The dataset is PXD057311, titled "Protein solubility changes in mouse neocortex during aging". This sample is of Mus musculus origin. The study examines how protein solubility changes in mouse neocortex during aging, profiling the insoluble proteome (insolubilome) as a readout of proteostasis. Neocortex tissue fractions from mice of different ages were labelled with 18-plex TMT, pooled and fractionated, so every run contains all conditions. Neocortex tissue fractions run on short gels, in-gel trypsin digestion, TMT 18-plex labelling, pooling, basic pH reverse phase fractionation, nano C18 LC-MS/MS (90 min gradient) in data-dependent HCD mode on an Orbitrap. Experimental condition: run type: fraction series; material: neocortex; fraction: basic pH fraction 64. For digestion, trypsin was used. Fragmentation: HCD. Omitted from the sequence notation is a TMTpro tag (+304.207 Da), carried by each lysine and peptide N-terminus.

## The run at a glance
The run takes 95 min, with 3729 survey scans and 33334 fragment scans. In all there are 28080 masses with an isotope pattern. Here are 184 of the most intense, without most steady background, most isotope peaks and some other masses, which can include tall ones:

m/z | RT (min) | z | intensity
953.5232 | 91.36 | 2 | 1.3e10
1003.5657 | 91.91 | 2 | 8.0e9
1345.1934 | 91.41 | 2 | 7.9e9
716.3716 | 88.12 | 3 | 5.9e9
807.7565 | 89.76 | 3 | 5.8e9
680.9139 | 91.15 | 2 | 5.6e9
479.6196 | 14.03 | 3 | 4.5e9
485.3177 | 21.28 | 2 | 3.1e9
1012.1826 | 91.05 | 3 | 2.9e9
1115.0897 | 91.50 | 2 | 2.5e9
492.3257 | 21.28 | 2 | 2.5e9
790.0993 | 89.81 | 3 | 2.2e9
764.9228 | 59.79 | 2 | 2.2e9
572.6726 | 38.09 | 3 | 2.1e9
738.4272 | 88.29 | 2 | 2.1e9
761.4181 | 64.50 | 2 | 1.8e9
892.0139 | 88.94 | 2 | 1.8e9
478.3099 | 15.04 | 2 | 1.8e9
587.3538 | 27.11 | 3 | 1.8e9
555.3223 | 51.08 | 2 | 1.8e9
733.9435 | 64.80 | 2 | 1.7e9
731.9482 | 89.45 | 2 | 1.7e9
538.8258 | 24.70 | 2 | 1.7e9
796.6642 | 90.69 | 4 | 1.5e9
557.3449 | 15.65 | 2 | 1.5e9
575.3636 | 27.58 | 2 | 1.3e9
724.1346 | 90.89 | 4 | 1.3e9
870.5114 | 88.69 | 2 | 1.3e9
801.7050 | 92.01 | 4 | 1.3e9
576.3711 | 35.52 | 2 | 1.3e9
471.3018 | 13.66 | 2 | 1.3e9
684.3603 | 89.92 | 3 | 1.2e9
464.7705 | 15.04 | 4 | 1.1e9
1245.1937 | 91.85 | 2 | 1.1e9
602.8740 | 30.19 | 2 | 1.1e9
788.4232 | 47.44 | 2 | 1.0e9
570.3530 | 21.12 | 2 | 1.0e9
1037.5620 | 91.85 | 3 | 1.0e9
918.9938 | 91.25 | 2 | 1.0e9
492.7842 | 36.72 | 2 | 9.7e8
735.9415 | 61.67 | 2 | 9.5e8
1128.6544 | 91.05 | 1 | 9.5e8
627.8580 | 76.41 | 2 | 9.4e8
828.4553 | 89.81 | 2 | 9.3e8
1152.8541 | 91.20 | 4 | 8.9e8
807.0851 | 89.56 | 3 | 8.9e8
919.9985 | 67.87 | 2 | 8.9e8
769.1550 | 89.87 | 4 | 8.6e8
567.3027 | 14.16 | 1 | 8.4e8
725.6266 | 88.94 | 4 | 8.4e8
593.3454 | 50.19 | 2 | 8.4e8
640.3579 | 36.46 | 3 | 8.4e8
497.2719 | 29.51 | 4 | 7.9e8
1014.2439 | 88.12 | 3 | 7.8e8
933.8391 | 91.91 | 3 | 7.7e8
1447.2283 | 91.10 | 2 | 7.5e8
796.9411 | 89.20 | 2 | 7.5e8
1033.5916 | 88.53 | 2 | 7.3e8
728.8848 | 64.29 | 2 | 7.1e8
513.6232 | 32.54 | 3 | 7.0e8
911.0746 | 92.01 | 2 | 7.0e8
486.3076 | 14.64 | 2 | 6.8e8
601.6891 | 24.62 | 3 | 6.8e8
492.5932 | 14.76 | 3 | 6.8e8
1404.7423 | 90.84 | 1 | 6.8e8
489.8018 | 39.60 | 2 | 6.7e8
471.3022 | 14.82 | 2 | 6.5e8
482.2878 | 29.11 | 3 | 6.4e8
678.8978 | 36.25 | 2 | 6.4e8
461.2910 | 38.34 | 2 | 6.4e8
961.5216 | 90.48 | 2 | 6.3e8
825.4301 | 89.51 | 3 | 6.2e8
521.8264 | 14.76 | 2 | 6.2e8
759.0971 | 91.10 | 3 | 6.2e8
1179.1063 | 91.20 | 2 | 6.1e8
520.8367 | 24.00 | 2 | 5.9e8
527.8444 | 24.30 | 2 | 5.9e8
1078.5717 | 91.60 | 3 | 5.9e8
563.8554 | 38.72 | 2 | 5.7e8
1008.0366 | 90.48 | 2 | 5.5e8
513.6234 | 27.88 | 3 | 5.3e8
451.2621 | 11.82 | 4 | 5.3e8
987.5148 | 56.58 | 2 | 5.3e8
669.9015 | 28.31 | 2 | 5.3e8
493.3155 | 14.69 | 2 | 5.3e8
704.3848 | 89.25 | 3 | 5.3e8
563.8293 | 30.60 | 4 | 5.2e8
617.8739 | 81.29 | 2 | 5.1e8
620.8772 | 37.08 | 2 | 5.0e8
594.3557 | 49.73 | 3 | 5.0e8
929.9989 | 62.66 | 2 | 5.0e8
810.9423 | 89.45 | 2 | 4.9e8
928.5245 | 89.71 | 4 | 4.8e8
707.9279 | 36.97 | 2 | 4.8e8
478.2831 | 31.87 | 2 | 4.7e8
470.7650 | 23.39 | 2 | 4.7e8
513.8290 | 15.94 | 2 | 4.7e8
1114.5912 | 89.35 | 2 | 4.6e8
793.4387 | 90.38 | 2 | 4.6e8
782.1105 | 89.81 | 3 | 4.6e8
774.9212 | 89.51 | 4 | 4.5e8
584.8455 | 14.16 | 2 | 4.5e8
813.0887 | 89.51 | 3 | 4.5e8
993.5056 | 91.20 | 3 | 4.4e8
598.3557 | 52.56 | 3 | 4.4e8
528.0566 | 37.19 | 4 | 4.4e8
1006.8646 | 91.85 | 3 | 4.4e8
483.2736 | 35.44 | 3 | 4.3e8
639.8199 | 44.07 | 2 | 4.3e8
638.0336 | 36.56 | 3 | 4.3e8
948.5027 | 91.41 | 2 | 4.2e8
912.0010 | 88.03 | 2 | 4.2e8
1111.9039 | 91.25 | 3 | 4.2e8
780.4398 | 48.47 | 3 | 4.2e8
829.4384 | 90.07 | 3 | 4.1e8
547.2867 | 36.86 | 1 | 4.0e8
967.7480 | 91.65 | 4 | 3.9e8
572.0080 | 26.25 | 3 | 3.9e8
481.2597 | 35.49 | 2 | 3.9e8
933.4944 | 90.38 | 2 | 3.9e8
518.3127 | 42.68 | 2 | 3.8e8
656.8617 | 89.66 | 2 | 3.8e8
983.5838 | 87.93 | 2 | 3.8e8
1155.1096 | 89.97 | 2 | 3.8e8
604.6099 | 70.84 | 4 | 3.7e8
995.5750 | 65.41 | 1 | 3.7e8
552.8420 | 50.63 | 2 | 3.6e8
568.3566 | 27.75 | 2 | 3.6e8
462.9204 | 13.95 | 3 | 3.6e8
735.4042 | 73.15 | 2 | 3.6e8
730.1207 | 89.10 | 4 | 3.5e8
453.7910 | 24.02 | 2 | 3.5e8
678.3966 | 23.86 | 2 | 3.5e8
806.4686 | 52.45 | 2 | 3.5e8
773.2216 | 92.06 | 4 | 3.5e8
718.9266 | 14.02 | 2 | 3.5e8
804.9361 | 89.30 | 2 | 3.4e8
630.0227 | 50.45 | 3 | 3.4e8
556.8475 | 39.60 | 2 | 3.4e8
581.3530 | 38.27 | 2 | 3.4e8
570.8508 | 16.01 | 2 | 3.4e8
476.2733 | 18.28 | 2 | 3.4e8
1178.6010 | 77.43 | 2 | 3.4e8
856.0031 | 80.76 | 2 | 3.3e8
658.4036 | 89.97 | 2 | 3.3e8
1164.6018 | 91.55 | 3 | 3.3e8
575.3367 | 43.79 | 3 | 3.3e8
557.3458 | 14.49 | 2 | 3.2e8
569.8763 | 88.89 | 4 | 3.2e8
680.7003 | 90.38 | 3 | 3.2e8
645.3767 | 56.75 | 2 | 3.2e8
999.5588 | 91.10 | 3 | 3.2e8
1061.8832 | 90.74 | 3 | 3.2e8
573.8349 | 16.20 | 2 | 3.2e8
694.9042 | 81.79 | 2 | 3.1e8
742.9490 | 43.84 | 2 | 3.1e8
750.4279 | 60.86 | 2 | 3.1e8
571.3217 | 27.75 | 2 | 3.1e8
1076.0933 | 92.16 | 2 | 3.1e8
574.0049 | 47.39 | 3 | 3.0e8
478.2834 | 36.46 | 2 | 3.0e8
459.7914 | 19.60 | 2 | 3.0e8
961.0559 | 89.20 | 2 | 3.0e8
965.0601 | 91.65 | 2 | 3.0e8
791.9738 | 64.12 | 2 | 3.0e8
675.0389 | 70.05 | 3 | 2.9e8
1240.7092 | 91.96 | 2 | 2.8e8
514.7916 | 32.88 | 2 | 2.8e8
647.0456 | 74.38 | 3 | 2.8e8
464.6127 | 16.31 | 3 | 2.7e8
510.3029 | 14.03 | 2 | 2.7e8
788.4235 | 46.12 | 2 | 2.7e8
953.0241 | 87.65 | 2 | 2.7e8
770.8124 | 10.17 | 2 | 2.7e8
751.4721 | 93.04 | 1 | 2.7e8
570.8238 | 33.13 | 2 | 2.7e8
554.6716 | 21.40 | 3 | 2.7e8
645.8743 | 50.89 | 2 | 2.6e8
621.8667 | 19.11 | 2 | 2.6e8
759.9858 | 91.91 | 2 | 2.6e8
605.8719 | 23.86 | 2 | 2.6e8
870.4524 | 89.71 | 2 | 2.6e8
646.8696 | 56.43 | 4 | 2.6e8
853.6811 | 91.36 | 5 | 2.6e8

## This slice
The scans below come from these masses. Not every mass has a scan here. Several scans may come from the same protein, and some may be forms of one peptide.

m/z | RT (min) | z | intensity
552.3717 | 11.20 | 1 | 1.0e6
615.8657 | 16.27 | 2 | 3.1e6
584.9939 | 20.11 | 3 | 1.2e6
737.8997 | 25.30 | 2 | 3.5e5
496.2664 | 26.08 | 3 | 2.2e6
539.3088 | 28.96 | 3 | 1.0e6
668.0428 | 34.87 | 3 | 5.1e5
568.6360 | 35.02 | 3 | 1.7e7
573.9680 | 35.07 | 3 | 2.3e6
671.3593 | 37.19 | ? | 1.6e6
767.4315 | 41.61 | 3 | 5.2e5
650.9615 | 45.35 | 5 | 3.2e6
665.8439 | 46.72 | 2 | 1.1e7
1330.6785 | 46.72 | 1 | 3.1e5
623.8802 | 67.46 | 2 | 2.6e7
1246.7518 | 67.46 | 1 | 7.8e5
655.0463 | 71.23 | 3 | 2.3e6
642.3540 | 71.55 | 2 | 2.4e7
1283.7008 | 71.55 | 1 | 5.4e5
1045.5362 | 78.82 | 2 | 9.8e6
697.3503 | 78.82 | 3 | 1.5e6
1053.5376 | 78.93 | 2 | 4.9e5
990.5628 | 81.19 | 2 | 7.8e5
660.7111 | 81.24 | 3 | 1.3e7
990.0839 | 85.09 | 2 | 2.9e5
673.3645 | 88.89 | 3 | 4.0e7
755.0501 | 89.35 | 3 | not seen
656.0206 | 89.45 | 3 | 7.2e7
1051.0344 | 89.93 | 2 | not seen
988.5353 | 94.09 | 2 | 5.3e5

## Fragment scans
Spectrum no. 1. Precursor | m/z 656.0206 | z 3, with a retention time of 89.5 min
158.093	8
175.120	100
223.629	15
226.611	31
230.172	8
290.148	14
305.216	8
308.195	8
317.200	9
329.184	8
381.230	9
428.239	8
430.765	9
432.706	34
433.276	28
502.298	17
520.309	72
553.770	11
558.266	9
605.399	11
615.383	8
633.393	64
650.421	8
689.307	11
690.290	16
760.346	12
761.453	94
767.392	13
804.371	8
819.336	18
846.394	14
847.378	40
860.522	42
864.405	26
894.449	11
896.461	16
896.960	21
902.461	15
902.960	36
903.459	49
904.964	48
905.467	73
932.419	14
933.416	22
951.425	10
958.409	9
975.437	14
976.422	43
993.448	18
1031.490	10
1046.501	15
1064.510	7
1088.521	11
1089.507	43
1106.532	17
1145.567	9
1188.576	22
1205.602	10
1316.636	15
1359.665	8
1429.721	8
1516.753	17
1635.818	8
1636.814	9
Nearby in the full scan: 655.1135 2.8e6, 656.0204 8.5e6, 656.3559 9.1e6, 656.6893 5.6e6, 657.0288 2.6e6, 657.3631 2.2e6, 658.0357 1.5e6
What each peak is: 158.093 = y1-NH3, 175.120 = y1, 223.629 = y3²⁺, 290.148 = y2, 305.216 = intact tag, 329.184 = int SLQ, 428.239 = y3-H2O, 432.706 = y7²⁺, 433.276 = b1, 502.298 = b2-H2O, 520.309 = b2, 553.770 = y9²⁺, 558.266 = y4-NH3, 605.399 = a3, 615.383 = b3-H2O, 633.393 = b3, 689.307 = y5-NH3, 760.346 = y6-NH3, 761.453 = b4, 767.392 = y13²⁺, 846.394 = y7-H2O, 847.378 = y7-NH3, 860.522 = b5, 864.405 = y7, 975.437 = y8-H2O, 976.422 = y8-NH3, 993.448 = y8, 1088.521 = y9-H2O, 1089.507 = y9-NH3, 1106.532 = y9, 1188.576 = y10-NH3, 1205.602 = y10, 1316.636 = y11-NH3, 1429.721 = y12-NH3, 1516.753 = y13-NH3
Matches:
- QSLQVIESAMERDR	99%
Source protein: ATP-dependent Clp protease proteolytic subunit, mitochondrial (Clpp, O88696)

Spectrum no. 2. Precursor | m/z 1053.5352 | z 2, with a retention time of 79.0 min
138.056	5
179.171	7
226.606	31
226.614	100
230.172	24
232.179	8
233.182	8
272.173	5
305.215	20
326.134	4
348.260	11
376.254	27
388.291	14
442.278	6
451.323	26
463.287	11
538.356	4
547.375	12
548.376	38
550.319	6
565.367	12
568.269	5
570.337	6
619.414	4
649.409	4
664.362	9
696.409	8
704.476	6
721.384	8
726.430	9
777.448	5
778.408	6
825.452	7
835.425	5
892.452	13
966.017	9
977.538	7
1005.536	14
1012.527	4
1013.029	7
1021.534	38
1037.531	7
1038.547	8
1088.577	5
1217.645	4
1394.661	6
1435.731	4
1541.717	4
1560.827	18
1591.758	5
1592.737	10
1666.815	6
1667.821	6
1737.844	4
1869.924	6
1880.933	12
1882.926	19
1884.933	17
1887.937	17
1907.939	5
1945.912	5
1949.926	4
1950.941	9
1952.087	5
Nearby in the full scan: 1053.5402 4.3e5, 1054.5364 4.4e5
What each peak is: 305.215 = intact tag, 348.260 = a1, 376.254 = b1, 451.323 = y1, 463.287 = b2, 550.319 = b3, 565.367 = y2, 664.362 = b5, 696.409 = y3, 721.384 = b6, 778.408 = b7, 825.452 = y4, 835.425 = b8, 892.452 = b9, 977.538 = a10, 1005.536 = b10, 1021.534 = precursor-CH4SO²⁺, 1037.531 = y6-CH4SO, 1088.577 = b11-CH4SO, 1435.731 = y12-CH4SO, 1666.815 = y15-CH4SO, 1667.821 = y15-CH4SO M+1
Matches:
- ASSGGGGGGLM(+15.99)EEMNK	98%
Source protein: Ena/VASP-like protein (Evl, P70429)

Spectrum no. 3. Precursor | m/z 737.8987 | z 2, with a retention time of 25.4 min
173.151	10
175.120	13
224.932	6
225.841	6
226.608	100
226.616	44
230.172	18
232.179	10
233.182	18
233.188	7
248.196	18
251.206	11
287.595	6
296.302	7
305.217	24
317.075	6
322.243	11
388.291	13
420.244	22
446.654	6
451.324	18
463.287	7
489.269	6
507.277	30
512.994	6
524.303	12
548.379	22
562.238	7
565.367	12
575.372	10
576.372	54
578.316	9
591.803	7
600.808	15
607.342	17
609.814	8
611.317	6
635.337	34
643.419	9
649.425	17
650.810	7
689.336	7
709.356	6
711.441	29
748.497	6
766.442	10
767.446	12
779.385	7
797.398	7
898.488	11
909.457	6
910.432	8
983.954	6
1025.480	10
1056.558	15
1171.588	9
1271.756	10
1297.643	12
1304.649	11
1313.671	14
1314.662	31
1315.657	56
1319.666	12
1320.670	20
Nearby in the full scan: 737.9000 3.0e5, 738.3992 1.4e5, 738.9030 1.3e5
What each peak is: 305.217 = intact tag, 420.244 = b1, 451.324 = y1, 489.269 = b2-H2O, 507.277 = b2, 565.367 = y2, 578.316 = b3, 709.356 = b4, 766.442 = y4, 910.432 = b6
Matches:
- DSAMSNNK	90%
Source protein: Kalirin (Kalrn, A2CG49)

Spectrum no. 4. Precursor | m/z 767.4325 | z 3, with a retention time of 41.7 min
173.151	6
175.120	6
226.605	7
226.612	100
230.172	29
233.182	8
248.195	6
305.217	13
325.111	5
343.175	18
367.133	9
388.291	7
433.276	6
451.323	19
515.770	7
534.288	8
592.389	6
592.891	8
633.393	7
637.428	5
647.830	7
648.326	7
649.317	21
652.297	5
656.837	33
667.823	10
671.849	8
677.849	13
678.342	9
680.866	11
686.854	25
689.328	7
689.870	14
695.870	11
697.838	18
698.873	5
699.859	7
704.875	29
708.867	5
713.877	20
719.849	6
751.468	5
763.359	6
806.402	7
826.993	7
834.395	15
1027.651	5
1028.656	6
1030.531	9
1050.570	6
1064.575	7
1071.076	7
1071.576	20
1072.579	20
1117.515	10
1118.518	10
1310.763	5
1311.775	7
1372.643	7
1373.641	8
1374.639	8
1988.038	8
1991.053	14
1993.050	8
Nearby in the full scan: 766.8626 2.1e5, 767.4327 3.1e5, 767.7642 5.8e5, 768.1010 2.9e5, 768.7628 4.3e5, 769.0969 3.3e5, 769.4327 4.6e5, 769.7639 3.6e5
What each peak is: 305.217 = intact tag, 451.323 = y1, 534.288 = b3, 592.389 = y5²⁺, 592.891 = y5²⁺ M+1, 637.428 = y3, 649.317 = b4, 751.468 = y4, 763.359 = b6, 806.402 = a7, 834.395 = b7, 1117.515 = b10, 1118.518 = b10 M+1
Matches:
- GGDDGGAPADKNSVK	90%
Source protein: WD repeat-containing protein 81 (Wdr81, Q5ND34)

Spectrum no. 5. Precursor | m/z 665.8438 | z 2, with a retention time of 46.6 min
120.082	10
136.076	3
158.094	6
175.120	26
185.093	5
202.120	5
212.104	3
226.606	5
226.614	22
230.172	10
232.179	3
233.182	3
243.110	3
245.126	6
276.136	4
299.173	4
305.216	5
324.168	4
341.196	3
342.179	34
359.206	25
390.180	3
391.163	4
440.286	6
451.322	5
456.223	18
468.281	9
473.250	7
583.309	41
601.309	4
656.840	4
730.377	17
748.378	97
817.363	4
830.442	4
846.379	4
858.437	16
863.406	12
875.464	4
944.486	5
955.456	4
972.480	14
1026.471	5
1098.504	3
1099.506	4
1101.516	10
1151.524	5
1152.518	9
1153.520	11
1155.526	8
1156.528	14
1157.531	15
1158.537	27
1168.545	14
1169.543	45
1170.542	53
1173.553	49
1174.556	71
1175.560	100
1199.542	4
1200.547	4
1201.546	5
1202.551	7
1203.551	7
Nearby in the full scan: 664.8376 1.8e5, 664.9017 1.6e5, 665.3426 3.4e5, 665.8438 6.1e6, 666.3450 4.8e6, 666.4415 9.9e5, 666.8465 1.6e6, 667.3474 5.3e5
What each peak is: 120.082 = imm(F), 136.076 = imm(Y), 158.094 = y1-NH3, 175.120 = y1, 245.126 = y2-NH3, 305.216 = intact tag, 341.196 = y3-H2O, 342.179 = y3-NH3, 359.206 = y3, 390.180 = int FQN, 391.163 = int DFQ, 440.286 = a1, 456.223 = y4-NH3, 468.281 = b1, 473.250 = y4, 583.309 = b2, 601.309 = y5, 656.840 = precursor-H2O²⁺, 730.377 = b3, 748.378 = y6, 830.442 = a4, 846.379 = y7-NH3, 858.437 = b4, 863.406 = y7, 944.486 = a5, 955.456 = b5-NH3, 972.480 = b5
Matches:
- YDFQNPSR	99%
Source protein: SWI/SNF complex subunit SMARCC2 (Smarcc2, Q6PDG5)

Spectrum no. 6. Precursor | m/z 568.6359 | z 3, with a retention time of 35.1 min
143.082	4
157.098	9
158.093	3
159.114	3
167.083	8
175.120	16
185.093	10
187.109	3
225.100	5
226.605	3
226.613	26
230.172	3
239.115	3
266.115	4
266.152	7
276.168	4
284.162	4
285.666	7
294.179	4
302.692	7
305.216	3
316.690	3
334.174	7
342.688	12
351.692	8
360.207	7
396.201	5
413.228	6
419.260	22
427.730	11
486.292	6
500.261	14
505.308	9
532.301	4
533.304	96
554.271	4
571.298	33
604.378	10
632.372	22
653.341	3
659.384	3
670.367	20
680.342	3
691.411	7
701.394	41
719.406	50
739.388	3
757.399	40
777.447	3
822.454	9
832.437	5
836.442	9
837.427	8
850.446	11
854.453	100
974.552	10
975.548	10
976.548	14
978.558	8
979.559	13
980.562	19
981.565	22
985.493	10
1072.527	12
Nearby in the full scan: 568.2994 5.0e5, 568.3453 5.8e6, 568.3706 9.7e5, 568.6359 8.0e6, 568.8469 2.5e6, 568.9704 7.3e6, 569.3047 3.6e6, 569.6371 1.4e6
What each peak is: 157.098 = int PS-CO, 158.093 = y1-NH3, 159.114 = int VS-CO, 167.083 = int PS-H2O, 175.120 = y1, 185.093 = int PS, 187.109 = int VS, 225.100 = int SH, 239.115 = int HT, 266.152 = int PSV-H2O, 276.168 = y2, 284.162 = int PSV, 305.216 = intact tag, 396.201 = y3-NH3, 413.228 = y3, 419.260 = b1, 427.730 = y8²⁺, 500.261 = y4, 505.308 = a2, 533.304 = b2, 554.271 = y5-NH3, 571.298 = y5, 604.378 = a3, 632.372 = b3, 653.341 = y6-NH3, 670.367 = y6, 691.411 = a4, 701.394 = b4-H2O, 719.406 = b4, 739.388 = y7-H2O, 757.399 = y7, 822.454 = a5, 832.437 = b5-H2O, 836.442 = y8-H2O, 837.427 = y8-NH3, 850.446 = b5, 854.453 = y8, 985.493 = y9, 1072.527 = y10
Matches:
- NNVSMPSVASHTR	99%
Source protein: Kalirin (Kalrn, A2CG49)

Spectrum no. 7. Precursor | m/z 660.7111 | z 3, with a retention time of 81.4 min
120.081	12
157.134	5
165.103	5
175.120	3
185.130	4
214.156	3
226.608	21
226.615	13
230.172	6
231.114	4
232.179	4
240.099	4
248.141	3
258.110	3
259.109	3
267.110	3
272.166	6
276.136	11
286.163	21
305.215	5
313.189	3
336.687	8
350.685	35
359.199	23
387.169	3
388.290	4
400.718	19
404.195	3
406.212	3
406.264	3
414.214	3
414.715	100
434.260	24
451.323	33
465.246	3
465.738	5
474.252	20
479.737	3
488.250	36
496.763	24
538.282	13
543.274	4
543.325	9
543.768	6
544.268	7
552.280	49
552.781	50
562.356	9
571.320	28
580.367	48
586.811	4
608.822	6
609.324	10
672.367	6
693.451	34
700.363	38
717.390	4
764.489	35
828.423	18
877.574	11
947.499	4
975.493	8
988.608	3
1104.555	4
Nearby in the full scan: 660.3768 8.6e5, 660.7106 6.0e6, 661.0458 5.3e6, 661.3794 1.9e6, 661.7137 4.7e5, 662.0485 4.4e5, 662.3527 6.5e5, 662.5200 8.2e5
What each peak is: 120.081 = imm(F), 157.134 = int LA-CO, 185.130 = int LA, 240.099 = int EQ-H2O, 248.141 = int QF-CO, 258.110 = int EQ, 267.110 = int HE, 276.136 = int QF, 286.163 = b2²⁺, 305.215 = intact tag, 313.189 = int QLA, 350.685 = b3²⁺, 404.195 = int QFQ, 406.264 = a1, 414.715 = b4²⁺, 434.260 = b1, 451.323 = y1, 479.737 = b5-NH3²⁺, 488.250 = b5²⁺, 543.274 = b6-H2O²⁺, 543.325 = a2, 543.768 = b6-NH3²⁺, 544.268 = b6-NH3²⁺ M+1, 552.280 = b6²⁺, 552.781 = b6²⁺ M+1, 562.356 = y2-H2O, 571.320 = b2, 580.367 = y2, 608.822 = b7²⁺, 672.367 = a3, 693.451 = y3, 700.363 = b3, 764.489 = y4, 828.423 = b4, 877.574 = y5, 947.499 = a5, 975.493 = b5, 988.608 = y6-NH3
Matches:
- EHEQFQLAIEK	99%
Source protein: Kalirin (Kalrn, A2CG49)

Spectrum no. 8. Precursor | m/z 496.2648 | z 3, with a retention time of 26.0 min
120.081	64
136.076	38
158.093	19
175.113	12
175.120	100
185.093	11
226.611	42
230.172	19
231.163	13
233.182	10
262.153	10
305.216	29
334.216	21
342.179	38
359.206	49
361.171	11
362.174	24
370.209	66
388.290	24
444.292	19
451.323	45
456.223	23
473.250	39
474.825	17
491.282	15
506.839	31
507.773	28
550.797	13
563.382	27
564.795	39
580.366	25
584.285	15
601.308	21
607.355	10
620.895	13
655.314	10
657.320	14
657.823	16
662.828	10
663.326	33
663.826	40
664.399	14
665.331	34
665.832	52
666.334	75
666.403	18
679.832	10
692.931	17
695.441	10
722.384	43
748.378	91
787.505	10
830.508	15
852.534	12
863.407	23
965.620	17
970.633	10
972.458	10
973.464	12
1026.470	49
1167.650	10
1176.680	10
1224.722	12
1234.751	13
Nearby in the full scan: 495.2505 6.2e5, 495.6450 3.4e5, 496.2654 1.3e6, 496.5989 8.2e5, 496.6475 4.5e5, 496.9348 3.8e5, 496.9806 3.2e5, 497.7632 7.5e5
Compared with scan 5, this peptide measures about 156.10 Da heavier. The peaks in common include scan 5's y1, y3, y4, y5, y6 and y7.
What each peak is: 120.081 = imm(F), 136.076 = imm(Y), 158.093 = y1-NH3, 175.120 = y1, 185.093 = int PS, 231.163 = b1²⁺, 262.153 = y2, 305.216 = intact tag, 342.179 = y3-NH3, 359.206 = y3, 370.209 = b3²⁺, 456.223 = y4-NH3, 473.250 = y4, 507.773 = b5²⁺, 564.795 = b6²⁺, 584.285 = y5-NH3, 601.308 = y5, 607.355 = b2-NH3, 722.384 = b3-NH3, 748.378 = y6, 863.407 = y7, 1026.470 = y8
Matches:
- RYDFQNPSR	99%
Source protein: SWI/SNF complex subunit SMARCC2 (Smarcc2, Q6PDG5)

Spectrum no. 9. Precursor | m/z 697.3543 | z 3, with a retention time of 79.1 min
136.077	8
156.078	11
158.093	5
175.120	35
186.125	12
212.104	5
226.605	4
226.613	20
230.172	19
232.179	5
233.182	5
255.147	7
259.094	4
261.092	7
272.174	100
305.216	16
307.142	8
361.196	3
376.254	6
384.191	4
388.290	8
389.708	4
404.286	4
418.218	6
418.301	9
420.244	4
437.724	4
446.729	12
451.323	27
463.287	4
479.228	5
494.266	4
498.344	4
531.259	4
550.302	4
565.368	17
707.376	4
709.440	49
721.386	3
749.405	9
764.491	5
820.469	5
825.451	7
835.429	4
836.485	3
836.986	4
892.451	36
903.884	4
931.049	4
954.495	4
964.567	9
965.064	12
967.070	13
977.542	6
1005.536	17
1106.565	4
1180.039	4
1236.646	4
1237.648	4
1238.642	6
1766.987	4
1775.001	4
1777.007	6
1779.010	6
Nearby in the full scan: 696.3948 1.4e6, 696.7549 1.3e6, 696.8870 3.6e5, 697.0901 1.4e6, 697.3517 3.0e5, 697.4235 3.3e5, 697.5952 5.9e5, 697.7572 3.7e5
Against scan 2, the neutral mass is about 16.01 Da lighter. Recurring here: that scan's b2, b6, b8, b9, b10, y1, y2 and y4.
What each peak is: 305.216 = intact tag, 376.254 = b1, 451.323 = y1, 463.287 = b2, 565.368 = y2, 721.386 = b6, 825.451 = y4, 835.429 = b8, 892.451 = b9, 954.495 = y5, 977.542 = a10, 1005.536 = b10
Matches:
- ASSGGGGGGLMEEMNK	90%
Source protein: Ena/VASP-like protein (Evl, P70429)

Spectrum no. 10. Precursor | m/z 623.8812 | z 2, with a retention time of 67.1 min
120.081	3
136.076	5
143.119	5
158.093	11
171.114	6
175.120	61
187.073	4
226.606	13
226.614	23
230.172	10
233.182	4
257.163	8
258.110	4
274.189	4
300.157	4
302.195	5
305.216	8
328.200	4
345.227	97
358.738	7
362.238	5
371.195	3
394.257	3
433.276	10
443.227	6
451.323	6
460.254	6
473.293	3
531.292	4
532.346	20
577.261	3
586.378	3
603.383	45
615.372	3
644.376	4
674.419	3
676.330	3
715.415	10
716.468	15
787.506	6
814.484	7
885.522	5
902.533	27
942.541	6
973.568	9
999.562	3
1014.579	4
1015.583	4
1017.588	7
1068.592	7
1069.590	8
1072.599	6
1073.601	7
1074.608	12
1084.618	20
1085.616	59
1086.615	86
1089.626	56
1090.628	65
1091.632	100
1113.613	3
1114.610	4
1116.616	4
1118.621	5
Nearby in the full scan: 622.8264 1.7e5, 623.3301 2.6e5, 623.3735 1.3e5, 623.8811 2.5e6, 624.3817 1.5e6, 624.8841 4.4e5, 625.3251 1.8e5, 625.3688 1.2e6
What each peak is: 158.093 = y1-NH3, 175.120 = y1, 257.163 = y2-NH3, 258.110 = int ADA, 274.189 = y2, 300.157 = int IAD, 305.216 = intact tag, 328.200 = y3-NH3, 345.227 = y3, 362.238 = b1, 371.195 = int AIAD, 433.276 = b2, 443.227 = y4-NH3, 460.254 = y4, 531.292 = y5, 532.346 = b3, 603.383 = b4, 615.372 = precursor-NH3²⁺, 644.376 = y6, 715.415 = y7, 716.468 = b5, 787.506 = b6, 814.484 = y8, 885.522 = y9, 902.533 = b7, 973.568 = b8
Matches:
- GAVAIADAVR	99%
Source protein: Ran GTPase-activating protein 1 (Rangap1, P46061)

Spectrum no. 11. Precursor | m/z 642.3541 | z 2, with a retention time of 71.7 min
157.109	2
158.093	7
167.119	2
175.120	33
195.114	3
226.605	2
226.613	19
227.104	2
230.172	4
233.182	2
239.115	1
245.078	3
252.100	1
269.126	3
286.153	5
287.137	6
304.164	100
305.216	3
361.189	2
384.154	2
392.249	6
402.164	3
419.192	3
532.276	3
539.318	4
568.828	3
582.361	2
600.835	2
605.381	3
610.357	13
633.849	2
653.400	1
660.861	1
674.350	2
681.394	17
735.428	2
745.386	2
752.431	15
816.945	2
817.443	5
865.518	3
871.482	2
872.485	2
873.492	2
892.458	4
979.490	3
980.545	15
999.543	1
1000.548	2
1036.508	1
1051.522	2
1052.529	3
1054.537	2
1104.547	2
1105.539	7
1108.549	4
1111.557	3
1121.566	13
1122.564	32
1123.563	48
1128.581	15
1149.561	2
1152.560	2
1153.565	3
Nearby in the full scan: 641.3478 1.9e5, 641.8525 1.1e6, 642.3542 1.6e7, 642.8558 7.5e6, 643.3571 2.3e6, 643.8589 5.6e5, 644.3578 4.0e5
What each peak is: 157.109 = y1-H2O, 158.093 = y1-NH3, 175.120 = y1, 245.078 = int DE, 286.153 = y2-H2O, 287.137 = y2-NH3, 304.164 = y2, 305.216 = intact tag, 361.189 = int FAAA, 392.249 = b1, 402.164 = y3-NH3, 419.192 = y3, 532.276 = y4, 539.318 = b2, 582.361 = a3, 610.357 = b3, 653.400 = a4, 674.350 = y6, 681.394 = b4, 745.386 = y7, 752.431 = b5, 865.518 = b6, 892.458 = y8, 980.545 = b7
Matches:
- SFAAALDER	99%
Source protein: Kalirin (Kalrn, A2CG49)

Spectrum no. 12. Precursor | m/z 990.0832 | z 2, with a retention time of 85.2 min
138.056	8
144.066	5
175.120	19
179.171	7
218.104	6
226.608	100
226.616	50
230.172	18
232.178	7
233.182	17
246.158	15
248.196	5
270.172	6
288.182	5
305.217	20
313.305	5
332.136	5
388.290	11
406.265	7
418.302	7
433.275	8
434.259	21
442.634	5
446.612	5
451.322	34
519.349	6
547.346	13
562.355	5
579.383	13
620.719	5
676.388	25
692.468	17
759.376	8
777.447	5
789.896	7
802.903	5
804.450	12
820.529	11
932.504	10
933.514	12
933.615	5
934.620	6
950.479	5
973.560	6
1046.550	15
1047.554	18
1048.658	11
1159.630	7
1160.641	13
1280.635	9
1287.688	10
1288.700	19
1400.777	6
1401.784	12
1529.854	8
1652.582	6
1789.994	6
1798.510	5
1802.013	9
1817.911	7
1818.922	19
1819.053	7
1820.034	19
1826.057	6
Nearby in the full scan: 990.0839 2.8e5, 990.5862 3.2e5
What each peak is: 305.217 = intact tag, 406.265 = a1, 434.259 = b1, 451.322 = y1, 519.349 = a2, 547.346 = b2, 562.355 = y2-NH3, 579.383 = y2, 676.388 = b3, 692.468 = y3, 804.450 = b4, 820.529 = y4, 932.504 = b5, 933.514 = b5 M+1, 933.615 = y5, 934.620 = y5 M+1, 1046.550 = b6, 1047.554 = b6 M+1, 1159.630 = b7, 1287.688 = b8, 1400.777 = b9
Matches:
- ELEQQNLQLQK	99%
Source protein: Cingulin (Cgn, P59242)

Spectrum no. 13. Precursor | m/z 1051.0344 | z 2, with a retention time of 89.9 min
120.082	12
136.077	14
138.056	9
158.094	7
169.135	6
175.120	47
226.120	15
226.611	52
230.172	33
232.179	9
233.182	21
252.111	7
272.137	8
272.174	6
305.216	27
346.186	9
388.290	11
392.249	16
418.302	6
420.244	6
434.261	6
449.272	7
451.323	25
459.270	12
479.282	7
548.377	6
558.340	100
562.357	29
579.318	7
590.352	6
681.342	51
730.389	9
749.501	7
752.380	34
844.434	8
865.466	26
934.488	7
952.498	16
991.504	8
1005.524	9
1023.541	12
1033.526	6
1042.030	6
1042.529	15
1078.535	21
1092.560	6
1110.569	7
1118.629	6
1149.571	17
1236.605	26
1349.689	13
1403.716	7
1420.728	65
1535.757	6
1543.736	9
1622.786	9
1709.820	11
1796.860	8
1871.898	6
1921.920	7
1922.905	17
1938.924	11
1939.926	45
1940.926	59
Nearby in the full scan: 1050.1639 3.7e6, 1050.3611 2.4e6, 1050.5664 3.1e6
What each peak is: 120.082 = imm(F), 158.094 = y1-NH3, 175.120 = y1, 272.137 = y2-NH3, 305.216 = intact tag, 346.186 = y3, 392.249 = b1, 459.270 = y4, 479.282 = b2, 558.340 = y5, 681.342 = b4, 730.389 = y7, 752.380 = b5, 844.434 = y8, 865.466 = b6, 934.488 = b7-H2O, 952.498 = b7, 991.504 = y9, 1005.524 = b8-H2O, 1023.541 = b8, 1042.030 = precursor-H2O²⁺, 1042.529 = precursor-NH3²⁺, 1078.535 = y10, 1092.560 = b9-H2O, 1110.569 = b9, 1149.571 = y11, 1236.605 = y12, 1349.689 = y13, 1420.728 = y14, 1535.757 = y15, 1543.736 = b13, 1622.786 = y16, 1709.820 = y17
Matches:
- SSSDALSASFNGDVLGNR	99%
Source protein: Rho GTPase-activating protein 32 (Arhgap32, Q811P8)

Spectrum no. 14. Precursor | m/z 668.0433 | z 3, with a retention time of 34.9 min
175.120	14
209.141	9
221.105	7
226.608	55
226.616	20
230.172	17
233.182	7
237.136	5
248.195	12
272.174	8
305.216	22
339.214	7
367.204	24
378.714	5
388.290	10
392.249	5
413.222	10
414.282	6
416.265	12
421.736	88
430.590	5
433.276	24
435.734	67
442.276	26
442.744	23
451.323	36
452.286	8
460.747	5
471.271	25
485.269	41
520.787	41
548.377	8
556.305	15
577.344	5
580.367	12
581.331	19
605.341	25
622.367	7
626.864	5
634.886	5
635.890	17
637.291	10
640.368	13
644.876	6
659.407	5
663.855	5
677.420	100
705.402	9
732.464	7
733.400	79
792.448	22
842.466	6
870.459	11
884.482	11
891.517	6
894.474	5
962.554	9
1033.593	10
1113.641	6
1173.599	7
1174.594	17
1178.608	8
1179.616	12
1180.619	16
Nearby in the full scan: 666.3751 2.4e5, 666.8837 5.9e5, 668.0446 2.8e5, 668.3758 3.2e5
What each peak is: 209.141 = int HV-CO, 237.136 = int HV, 305.216 = intact tag, 339.214 = y3²⁺, 367.204 = b3²⁺, 414.282 = a1, 435.734 = b4²⁺, 442.276 = b1, 451.323 = y1, 485.269 = b5²⁺, 520.787 = b6²⁺, 556.305 = b7²⁺, 577.344 = a2, 580.367 = y2, 605.341 = b2, 659.407 = y3-H2O, 677.420 = y3, 705.402 = a3, 733.400 = b3, 792.448 = y4, 842.466 = a4, 870.459 = b4, 891.517 = y5, 962.554 = y6, 1033.593 = y7
Matches:
- HYQHVAAVDPEK	99%
Source protein: Amyloid beta precursor like protein 1 (Aplp1, Q03157)

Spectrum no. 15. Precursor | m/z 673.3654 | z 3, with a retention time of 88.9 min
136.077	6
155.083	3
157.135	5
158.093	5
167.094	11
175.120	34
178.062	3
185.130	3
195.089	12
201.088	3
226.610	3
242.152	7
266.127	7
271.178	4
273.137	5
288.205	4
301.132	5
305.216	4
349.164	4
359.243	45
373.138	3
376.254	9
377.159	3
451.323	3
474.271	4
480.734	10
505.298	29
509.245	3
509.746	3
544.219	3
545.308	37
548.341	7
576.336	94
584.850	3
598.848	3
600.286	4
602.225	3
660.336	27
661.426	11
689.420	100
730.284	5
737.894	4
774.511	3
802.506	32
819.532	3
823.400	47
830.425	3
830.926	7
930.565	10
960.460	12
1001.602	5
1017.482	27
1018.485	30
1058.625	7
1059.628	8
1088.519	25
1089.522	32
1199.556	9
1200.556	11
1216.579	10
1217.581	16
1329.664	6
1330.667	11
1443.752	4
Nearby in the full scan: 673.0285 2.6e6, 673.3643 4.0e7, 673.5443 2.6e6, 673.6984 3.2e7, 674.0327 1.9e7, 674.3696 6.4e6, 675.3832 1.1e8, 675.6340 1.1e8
What each peak is: 136.077 = imm(Y), 157.135 = int AL-CO, 158.093 = y1-NH3, 167.094 = int GH-CO, 175.120 = y1, 185.130 = int AL, 195.089 = int GH, 201.088 = int EA, 242.152 = int LQ, 266.127 = int AGH, 271.178 = y2-NH3, 273.137 = int HY-CO, 288.205 = y2, 301.132 = int HY, 305.216 = intact tag, 359.243 = y3, 373.138 = int DADA, 376.254 = b1, 474.271 = y4, 480.734 = y8²⁺, 505.298 = b2, 509.245 = y9²⁺, 509.746 = y9²⁺ M+1, 545.308 = y5, 548.341 = a3, 576.336 = b3, 660.336 = y6, 661.426 = a4, 689.420 = b4, 774.511 = a5, 802.506 = b5, 823.400 = y7, 830.425 = b13²⁺, 930.565 = b6, 960.460 = y8, 1001.602 = b7, 1017.482 = y9, 1018.485 = y9 M+1, 1058.625 = b8, 1059.628 = b8 M+1, 1088.519 = y10, 1089.522 = y10 M+1, 1199.556 = y11-NH3, 1200.556 = y11-NH3 M+1, 1216.579 = y11, 1329.664 = y12
Matches:
- AEALLQAGHYDADAIR	99%
Source protein: Kalirin (Kalrn, A2CG49)

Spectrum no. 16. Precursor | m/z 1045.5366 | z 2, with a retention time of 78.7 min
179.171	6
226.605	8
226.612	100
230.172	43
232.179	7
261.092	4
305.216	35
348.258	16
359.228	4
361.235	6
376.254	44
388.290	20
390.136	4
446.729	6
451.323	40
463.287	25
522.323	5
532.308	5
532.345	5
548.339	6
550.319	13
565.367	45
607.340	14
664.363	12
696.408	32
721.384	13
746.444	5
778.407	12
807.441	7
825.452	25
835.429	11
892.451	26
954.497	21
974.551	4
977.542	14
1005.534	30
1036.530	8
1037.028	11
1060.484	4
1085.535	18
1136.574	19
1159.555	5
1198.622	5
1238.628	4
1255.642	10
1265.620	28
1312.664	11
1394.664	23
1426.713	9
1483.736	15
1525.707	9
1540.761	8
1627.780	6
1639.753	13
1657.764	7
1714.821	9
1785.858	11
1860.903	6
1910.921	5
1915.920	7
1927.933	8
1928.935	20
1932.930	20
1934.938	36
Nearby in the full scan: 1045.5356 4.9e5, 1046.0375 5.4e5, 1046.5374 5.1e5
The same neutral mass as scan 9, in a different charge state and at about the same time. Shared peaks include that scan's b6, b8, b9, b10, y1, y2, y4 and y5.
What each peak is: 261.092 = int ME, 305.216 = intact tag, 348.258 = a1, 376.254 = b1, 390.136 = int MEE, 451.323 = y1, 463.287 = b2, 522.323 = a3, 532.308 = b3-H2O, 548.339 = y2-NH3, 550.319 = b3, 565.367 = y2, 607.340 = b4, 664.363 = b5, 696.408 = y3, 721.384 = b6, 778.407 = b7, 807.441 = y4-H2O, 825.452 = y4, 835.429 = b8, 892.451 = b9, 954.497 = y5, 977.542 = a10, 1005.534 = b10, 1036.530 = precursor-H2O²⁺, 1037.028 = precursor-NH3²⁺, 1085.535 = y6, 1136.574 = b11, 1198.622 = y7, 1238.628 = y8-NH3, 1255.642 = y8, 1265.620 = b12, 1312.664 = y9, 1394.664 = b13, 1426.713 = y11, 1483.736 = y12, 1525.707 = b14, 1540.761 = y13, 1627.780 = y14, 1639.753 = b15, 1714.821 = y15
Matches:
- ASSGGGGGGLMEEMNK	99%
Source protein: Ena/VASP-like protein (Evl, P70429)

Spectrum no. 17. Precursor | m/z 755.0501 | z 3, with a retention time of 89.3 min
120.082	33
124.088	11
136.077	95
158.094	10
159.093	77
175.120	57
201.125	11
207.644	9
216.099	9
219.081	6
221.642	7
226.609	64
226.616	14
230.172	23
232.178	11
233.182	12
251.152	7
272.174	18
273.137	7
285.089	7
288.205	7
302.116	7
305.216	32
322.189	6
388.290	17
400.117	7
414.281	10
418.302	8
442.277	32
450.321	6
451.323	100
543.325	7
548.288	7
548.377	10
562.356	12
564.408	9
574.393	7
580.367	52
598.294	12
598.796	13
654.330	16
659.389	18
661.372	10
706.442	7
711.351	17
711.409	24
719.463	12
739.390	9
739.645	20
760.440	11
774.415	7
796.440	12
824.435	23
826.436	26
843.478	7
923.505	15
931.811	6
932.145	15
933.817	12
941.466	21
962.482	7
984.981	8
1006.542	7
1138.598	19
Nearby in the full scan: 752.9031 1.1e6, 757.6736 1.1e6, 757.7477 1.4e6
What each peak is: 136.077 = imm(Y), 159.093 = imm(W), 221.642 = b1²⁺, 305.216 = intact tag, 414.281 = a1, 442.277 = b1, 451.323 = y1, 543.325 = b2, 562.356 = y2-H2O, 580.367 = y2, 598.294 = b7²⁺, 598.796 = b7²⁺ M+1, 711.409 = y3, 826.436 = y4
Matches:
- HTYTSWDLEDMEK	99%
Source protein: Rho GTPase-activating protein 32 (Arhgap32, Q811P8)

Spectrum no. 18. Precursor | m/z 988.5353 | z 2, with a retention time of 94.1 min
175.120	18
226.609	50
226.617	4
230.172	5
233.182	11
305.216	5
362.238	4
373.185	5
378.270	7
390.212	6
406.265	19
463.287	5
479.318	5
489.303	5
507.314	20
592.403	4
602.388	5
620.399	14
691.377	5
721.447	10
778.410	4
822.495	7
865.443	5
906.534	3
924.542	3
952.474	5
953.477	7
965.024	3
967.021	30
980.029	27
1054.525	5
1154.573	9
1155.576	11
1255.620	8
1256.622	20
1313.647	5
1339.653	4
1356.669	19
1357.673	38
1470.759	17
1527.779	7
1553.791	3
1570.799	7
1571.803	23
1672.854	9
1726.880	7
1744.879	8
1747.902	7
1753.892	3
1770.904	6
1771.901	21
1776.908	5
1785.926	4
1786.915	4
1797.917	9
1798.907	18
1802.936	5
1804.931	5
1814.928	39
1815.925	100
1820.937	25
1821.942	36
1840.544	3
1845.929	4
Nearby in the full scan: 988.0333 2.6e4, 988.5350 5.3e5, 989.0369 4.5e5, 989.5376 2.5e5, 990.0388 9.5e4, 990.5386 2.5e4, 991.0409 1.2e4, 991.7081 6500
What each peak is: 175.120 = y1, 305.216 = intact tag, 373.185 = y4-NH3, 378.270 = a1, 390.212 = y4, 406.265 = b1, 479.318 = a2, 489.303 = b2-H2O, 507.314 = b2, 592.403 = a3, 602.388 = b3-H2O, 620.399 = b3, 691.377 = y7, 721.447 = b4, 778.410 = y8, 822.495 = b5, 865.443 = y9, 952.474 = y10, 980.029 = precursor-NH3²⁺, 1154.573 = y12, 1155.576 = y12 M+1, 1255.620 = y13, 1339.653 = y14-NH3, 1356.669 = y14, 1570.799 = y16
Matches:
- TTITTTTSSSTTVGSAR	99%
Source protein: Myeloid-associated differentiation marker (Myadm, O35682)

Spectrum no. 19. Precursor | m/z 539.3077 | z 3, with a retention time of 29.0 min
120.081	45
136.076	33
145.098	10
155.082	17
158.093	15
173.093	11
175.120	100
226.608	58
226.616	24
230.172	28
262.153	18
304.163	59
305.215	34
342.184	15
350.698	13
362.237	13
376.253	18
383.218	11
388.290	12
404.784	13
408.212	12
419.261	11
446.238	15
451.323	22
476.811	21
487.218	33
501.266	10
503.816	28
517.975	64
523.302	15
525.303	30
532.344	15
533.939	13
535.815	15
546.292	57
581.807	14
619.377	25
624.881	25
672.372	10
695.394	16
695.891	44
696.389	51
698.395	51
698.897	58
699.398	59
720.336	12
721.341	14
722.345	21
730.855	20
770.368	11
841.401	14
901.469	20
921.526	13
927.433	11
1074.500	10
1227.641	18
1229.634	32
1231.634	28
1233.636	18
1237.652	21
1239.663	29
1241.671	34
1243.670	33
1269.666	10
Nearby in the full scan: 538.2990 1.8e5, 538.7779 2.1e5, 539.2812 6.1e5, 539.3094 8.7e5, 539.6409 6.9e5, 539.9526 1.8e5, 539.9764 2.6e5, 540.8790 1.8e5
What each peak is: 158.093 = y1-NH3, 175.120 = y1, 304.163 = y2, 305.215 = intact tag, 376.253 = b1, 404.784 = b2²⁺, 517.975 = precursor-CH4SO³⁺, 535.815 = b4²⁺, 546.292 = y4
Matches:
- AKM(+15.99)DLEER	99%
Source protein: Amyloid beta precursor like protein 1 (Aplp1, Q03157)
Probable co-eluting peptide: GGLSPPGHSPGPPR, 3+, precursor 539.64. Ions: 419.261 = b2, 523.302 = y5, 532.344 = b3, 619.377 = b4, 901.469 = y9

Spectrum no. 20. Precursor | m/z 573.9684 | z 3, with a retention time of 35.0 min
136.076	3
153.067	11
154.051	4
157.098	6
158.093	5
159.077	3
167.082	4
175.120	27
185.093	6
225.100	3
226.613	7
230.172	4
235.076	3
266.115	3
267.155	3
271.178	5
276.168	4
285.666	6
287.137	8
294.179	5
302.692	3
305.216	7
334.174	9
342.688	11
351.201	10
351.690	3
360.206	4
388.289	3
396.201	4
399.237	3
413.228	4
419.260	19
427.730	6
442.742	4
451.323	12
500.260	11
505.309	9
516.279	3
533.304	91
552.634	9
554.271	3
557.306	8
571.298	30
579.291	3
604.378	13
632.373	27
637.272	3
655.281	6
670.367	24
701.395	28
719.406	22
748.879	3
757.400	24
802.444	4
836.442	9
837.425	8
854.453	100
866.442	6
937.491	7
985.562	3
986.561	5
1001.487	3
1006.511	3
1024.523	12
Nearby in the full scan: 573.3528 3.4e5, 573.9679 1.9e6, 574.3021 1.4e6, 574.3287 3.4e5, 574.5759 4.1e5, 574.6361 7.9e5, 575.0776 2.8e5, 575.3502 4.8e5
Relative to scan 6, the neutral mass is about 16.00 Da heavier. Recurring here: scan 6's y2, y3, y4, y5, y6, y7, y8 and y8²⁺. Shifted by that mass: scan 6's b5 to 866.442, y9 to 1001.487.
What each peak is: 157.098 = int PS-CO, 158.093 = y1-NH3, 159.077 = int AS, 167.082 = int PS-H2O, 175.120 = y1, 185.093 = int PS, 225.100 = int SH, 235.076 = int SM(+15.99), 276.168 = y2, 305.216 = intact tag, 396.201 = y3-NH3, 413.228 = y3, 419.260 = b1, 427.730 = y8²⁺, 500.260 = y4, 505.309 = a2, 516.279 = b2-NH3, 533.304 = b2, 552.634 = precursor-CH4SO³⁺, 554.271 = y5-NH3, 571.298 = y5, 579.291 = int PSVASH, 604.378 = a3, 632.373 = b3, 670.367 = y6, 701.395 = b4-H2O, 719.406 = b4, 757.400 = y7, 802.444 = b5-CH4SO, 836.442 = y8-H2O, 837.425 = y8-NH3, 854.453 = y8, 866.442 = b5, 937.491 = y9-CH4SO, 1001.487 = y9, 1024.523 = y10-CH4SO
Matches:
- NNVSM(+15.99)PSVASHTR	99%
Source protein: Kalirin (Kalrn, A2CG49)

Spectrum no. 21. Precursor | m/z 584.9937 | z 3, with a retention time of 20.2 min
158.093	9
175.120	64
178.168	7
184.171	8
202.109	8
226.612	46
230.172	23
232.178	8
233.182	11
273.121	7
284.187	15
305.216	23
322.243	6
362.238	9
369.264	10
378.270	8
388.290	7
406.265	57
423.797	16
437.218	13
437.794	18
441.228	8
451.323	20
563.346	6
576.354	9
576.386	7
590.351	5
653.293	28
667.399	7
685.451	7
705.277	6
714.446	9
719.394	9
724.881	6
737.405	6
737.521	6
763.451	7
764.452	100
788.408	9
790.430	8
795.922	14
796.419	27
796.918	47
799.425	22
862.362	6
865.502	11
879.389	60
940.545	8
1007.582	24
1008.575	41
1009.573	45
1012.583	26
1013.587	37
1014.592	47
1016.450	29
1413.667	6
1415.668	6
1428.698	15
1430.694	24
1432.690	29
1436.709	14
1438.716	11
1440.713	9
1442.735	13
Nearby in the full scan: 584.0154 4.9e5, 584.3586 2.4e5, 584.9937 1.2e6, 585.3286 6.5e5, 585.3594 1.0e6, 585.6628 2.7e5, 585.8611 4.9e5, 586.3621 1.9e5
What each peak is: 158.093 = y1-NH3, 175.120 = y1, 273.121 = y2-NH3, 305.216 = intact tag, 369.264 = b1²⁺, 437.218 = y3, 437.794 = b2²⁺, 653.293 = y5, 705.277 = int PESEFD, 737.521 = b1, 862.362 = y7-NH3, 879.389 = y7, 1016.450 = y8
Matches:
- KHPESEFDR	99%
Source protein: Rho GTPase-activating protein 32 (Arhgap32, Q811P8)

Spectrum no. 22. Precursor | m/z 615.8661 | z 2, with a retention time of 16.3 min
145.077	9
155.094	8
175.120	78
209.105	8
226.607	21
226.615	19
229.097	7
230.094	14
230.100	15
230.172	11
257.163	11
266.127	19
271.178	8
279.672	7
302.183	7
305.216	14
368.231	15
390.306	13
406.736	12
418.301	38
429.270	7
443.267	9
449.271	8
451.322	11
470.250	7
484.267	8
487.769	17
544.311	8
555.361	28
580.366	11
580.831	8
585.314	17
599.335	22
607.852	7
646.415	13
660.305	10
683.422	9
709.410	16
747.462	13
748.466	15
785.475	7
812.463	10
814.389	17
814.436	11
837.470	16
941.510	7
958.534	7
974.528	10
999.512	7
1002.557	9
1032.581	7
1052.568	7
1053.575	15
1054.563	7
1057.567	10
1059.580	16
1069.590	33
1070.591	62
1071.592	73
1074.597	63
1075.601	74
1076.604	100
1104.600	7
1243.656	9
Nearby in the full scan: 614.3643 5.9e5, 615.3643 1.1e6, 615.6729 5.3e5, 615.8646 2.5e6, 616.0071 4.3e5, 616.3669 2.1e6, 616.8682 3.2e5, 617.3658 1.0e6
What each peak is: 175.120 = y1, 305.216 = intact tag, 390.306 = a1, 418.301 = b1, 484.267 = y4, 585.314 = y5, 646.415 = b3, 747.462 = b4
Matches:
- LVETHATR	98%
Source protein: Amyloid beta precursor like protein 1 (Aplp1, Q03157)

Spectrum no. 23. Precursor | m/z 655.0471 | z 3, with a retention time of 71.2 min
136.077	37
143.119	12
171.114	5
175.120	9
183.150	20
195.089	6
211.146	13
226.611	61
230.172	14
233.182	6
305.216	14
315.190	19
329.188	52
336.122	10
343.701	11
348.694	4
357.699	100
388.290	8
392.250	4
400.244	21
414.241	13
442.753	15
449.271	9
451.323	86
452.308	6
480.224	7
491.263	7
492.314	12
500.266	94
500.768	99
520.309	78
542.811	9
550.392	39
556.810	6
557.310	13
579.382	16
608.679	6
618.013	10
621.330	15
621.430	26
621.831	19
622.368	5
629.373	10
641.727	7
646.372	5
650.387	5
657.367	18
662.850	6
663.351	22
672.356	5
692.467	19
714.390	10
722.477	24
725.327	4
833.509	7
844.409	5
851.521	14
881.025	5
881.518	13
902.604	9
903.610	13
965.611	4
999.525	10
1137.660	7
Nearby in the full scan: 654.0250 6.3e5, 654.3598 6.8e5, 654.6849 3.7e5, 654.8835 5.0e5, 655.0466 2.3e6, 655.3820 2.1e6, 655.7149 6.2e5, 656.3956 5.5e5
What each peak is: 143.119 = int GI-CO, 171.114 = int GI, 195.089 = int HG, 305.216 = intact tag, 329.188 = b4²⁺, 348.694 = b5-H2O²⁺, 357.699 = b5²⁺, 392.250 = b1, 414.241 = b6²⁺, 442.753 = b7²⁺, 449.271 = b2, 451.323 = y1, 491.263 = b8-H2O²⁺, 492.314 = a3, 500.266 = b8²⁺, 500.768 = b8²⁺ M+1, 520.309 = b3, 550.392 = y2, 556.810 = b9²⁺, 621.330 = b10²⁺, 621.430 = y3, 621.831 = b10²⁺ M+1, 629.373 = a4, 657.367 = b4, 662.850 = b11-H2O²⁺, 714.390 = b5, 722.477 = y4, 833.509 = y5-H2O, 851.521 = y5, 999.525 = b8
Matches:
- SGAHGIGDIETAVK	99%
Source protein: CAP-Gly domain-containing linker protein 4 (Clip4, Q8CI96)

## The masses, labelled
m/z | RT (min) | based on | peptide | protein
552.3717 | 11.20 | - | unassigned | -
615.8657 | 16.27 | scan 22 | LVETHATR | Aplp1
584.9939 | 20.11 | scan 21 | KHPESEFDR | Arhgap32
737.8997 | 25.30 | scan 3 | DSAMSNNK | Kalrn
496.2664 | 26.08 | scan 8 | RYDFQNPSR | Smarcc2
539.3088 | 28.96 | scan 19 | AKM(+15.99)DLEER | Aplp1
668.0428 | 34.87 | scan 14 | HYQHVAAVDPEK | Aplp1
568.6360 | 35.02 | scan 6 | NNVSMPSVASHTR | Kalrn
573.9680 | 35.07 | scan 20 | NNVSM(+15.99)PSVASHTR | Kalrn
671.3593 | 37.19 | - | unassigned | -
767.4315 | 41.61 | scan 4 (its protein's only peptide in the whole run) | GGDDGGAPADKNSVK | Wdr81 (rests on one peptide)
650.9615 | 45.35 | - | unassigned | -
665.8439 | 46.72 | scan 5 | YDFQNPSR | Smarcc2
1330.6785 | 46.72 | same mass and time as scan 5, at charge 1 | YDFQNPSR | Smarcc2
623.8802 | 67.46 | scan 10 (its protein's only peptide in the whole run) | GAVAIADAVR | Rangap1 (rests on one peptide)
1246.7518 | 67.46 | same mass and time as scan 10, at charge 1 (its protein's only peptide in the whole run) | GAVAIADAVR | Rangap1 (rests on one peptide)
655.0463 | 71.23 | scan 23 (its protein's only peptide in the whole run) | SGAHGIGDIETAVK | Clip4 (rests on one peptide)
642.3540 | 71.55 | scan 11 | SFAAALDER | Kalrn
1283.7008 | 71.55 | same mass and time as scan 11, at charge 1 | SFAAALDER | Kalrn
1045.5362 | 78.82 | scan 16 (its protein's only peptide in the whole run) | ASSGGGGGGLMEEMNK | Evl (rests on one peptide)
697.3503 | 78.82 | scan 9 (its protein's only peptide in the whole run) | ASSGGGGGGLMEEMNK | Evl (rests on one peptide)
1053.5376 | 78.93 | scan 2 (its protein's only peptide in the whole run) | ASSGGGGGGLM(+15.99)EEMNK | Evl (rests on one peptide)
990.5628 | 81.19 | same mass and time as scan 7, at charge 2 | EHEQFQLAIEK | Kalrn
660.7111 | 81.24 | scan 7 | EHEQFQLAIEK | Kalrn
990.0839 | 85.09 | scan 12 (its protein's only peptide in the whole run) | ELEQQNLQLQK | Cgn (rests on one peptide)
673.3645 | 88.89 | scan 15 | AEALLQAGHYDADAIR | Kalrn
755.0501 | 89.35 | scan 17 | HTYTSWDLEDMEK | Arhgap32
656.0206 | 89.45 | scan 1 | QSLQVIESAMERDR | Clpp
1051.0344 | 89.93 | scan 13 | SSSDALSASFNGDVLGNR | Arhgap32
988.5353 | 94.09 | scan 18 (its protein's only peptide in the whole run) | TTITTTTSSSTTVGSAR | Myadm (rests on one peptide)

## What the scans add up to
- Scans 3, 6, 7, 11, 15 and 20: 5 peptides of Kalirin (Kalrn, A2CG49). These scans cover residues 384-392, 705-712, 914-924, 936-951 and 1056-1068 of its 2964 residues.
- Scans 5 and 8: 2 peptides of SWI/SNF complex subunit SMARCC2 (Smarcc2, Q6PDG5). These scans cover residues 108-116 of its 1213 residues.
- Scans 13, 17 and 21: 3 peptides of Rho GTPase-activating protein 32 (Arhgap32, Q811P8). These scans cover residues 730-747, 1740-1752 and 1833-1841 of its 2089 residues.
- Scans 14, 19 and 22: 3 peptides of Amyloid beta precursor like protein 1 (Aplp1, Q03157). These scans cover residues 317-324, 376-383 and 434-445 of its 654 residues.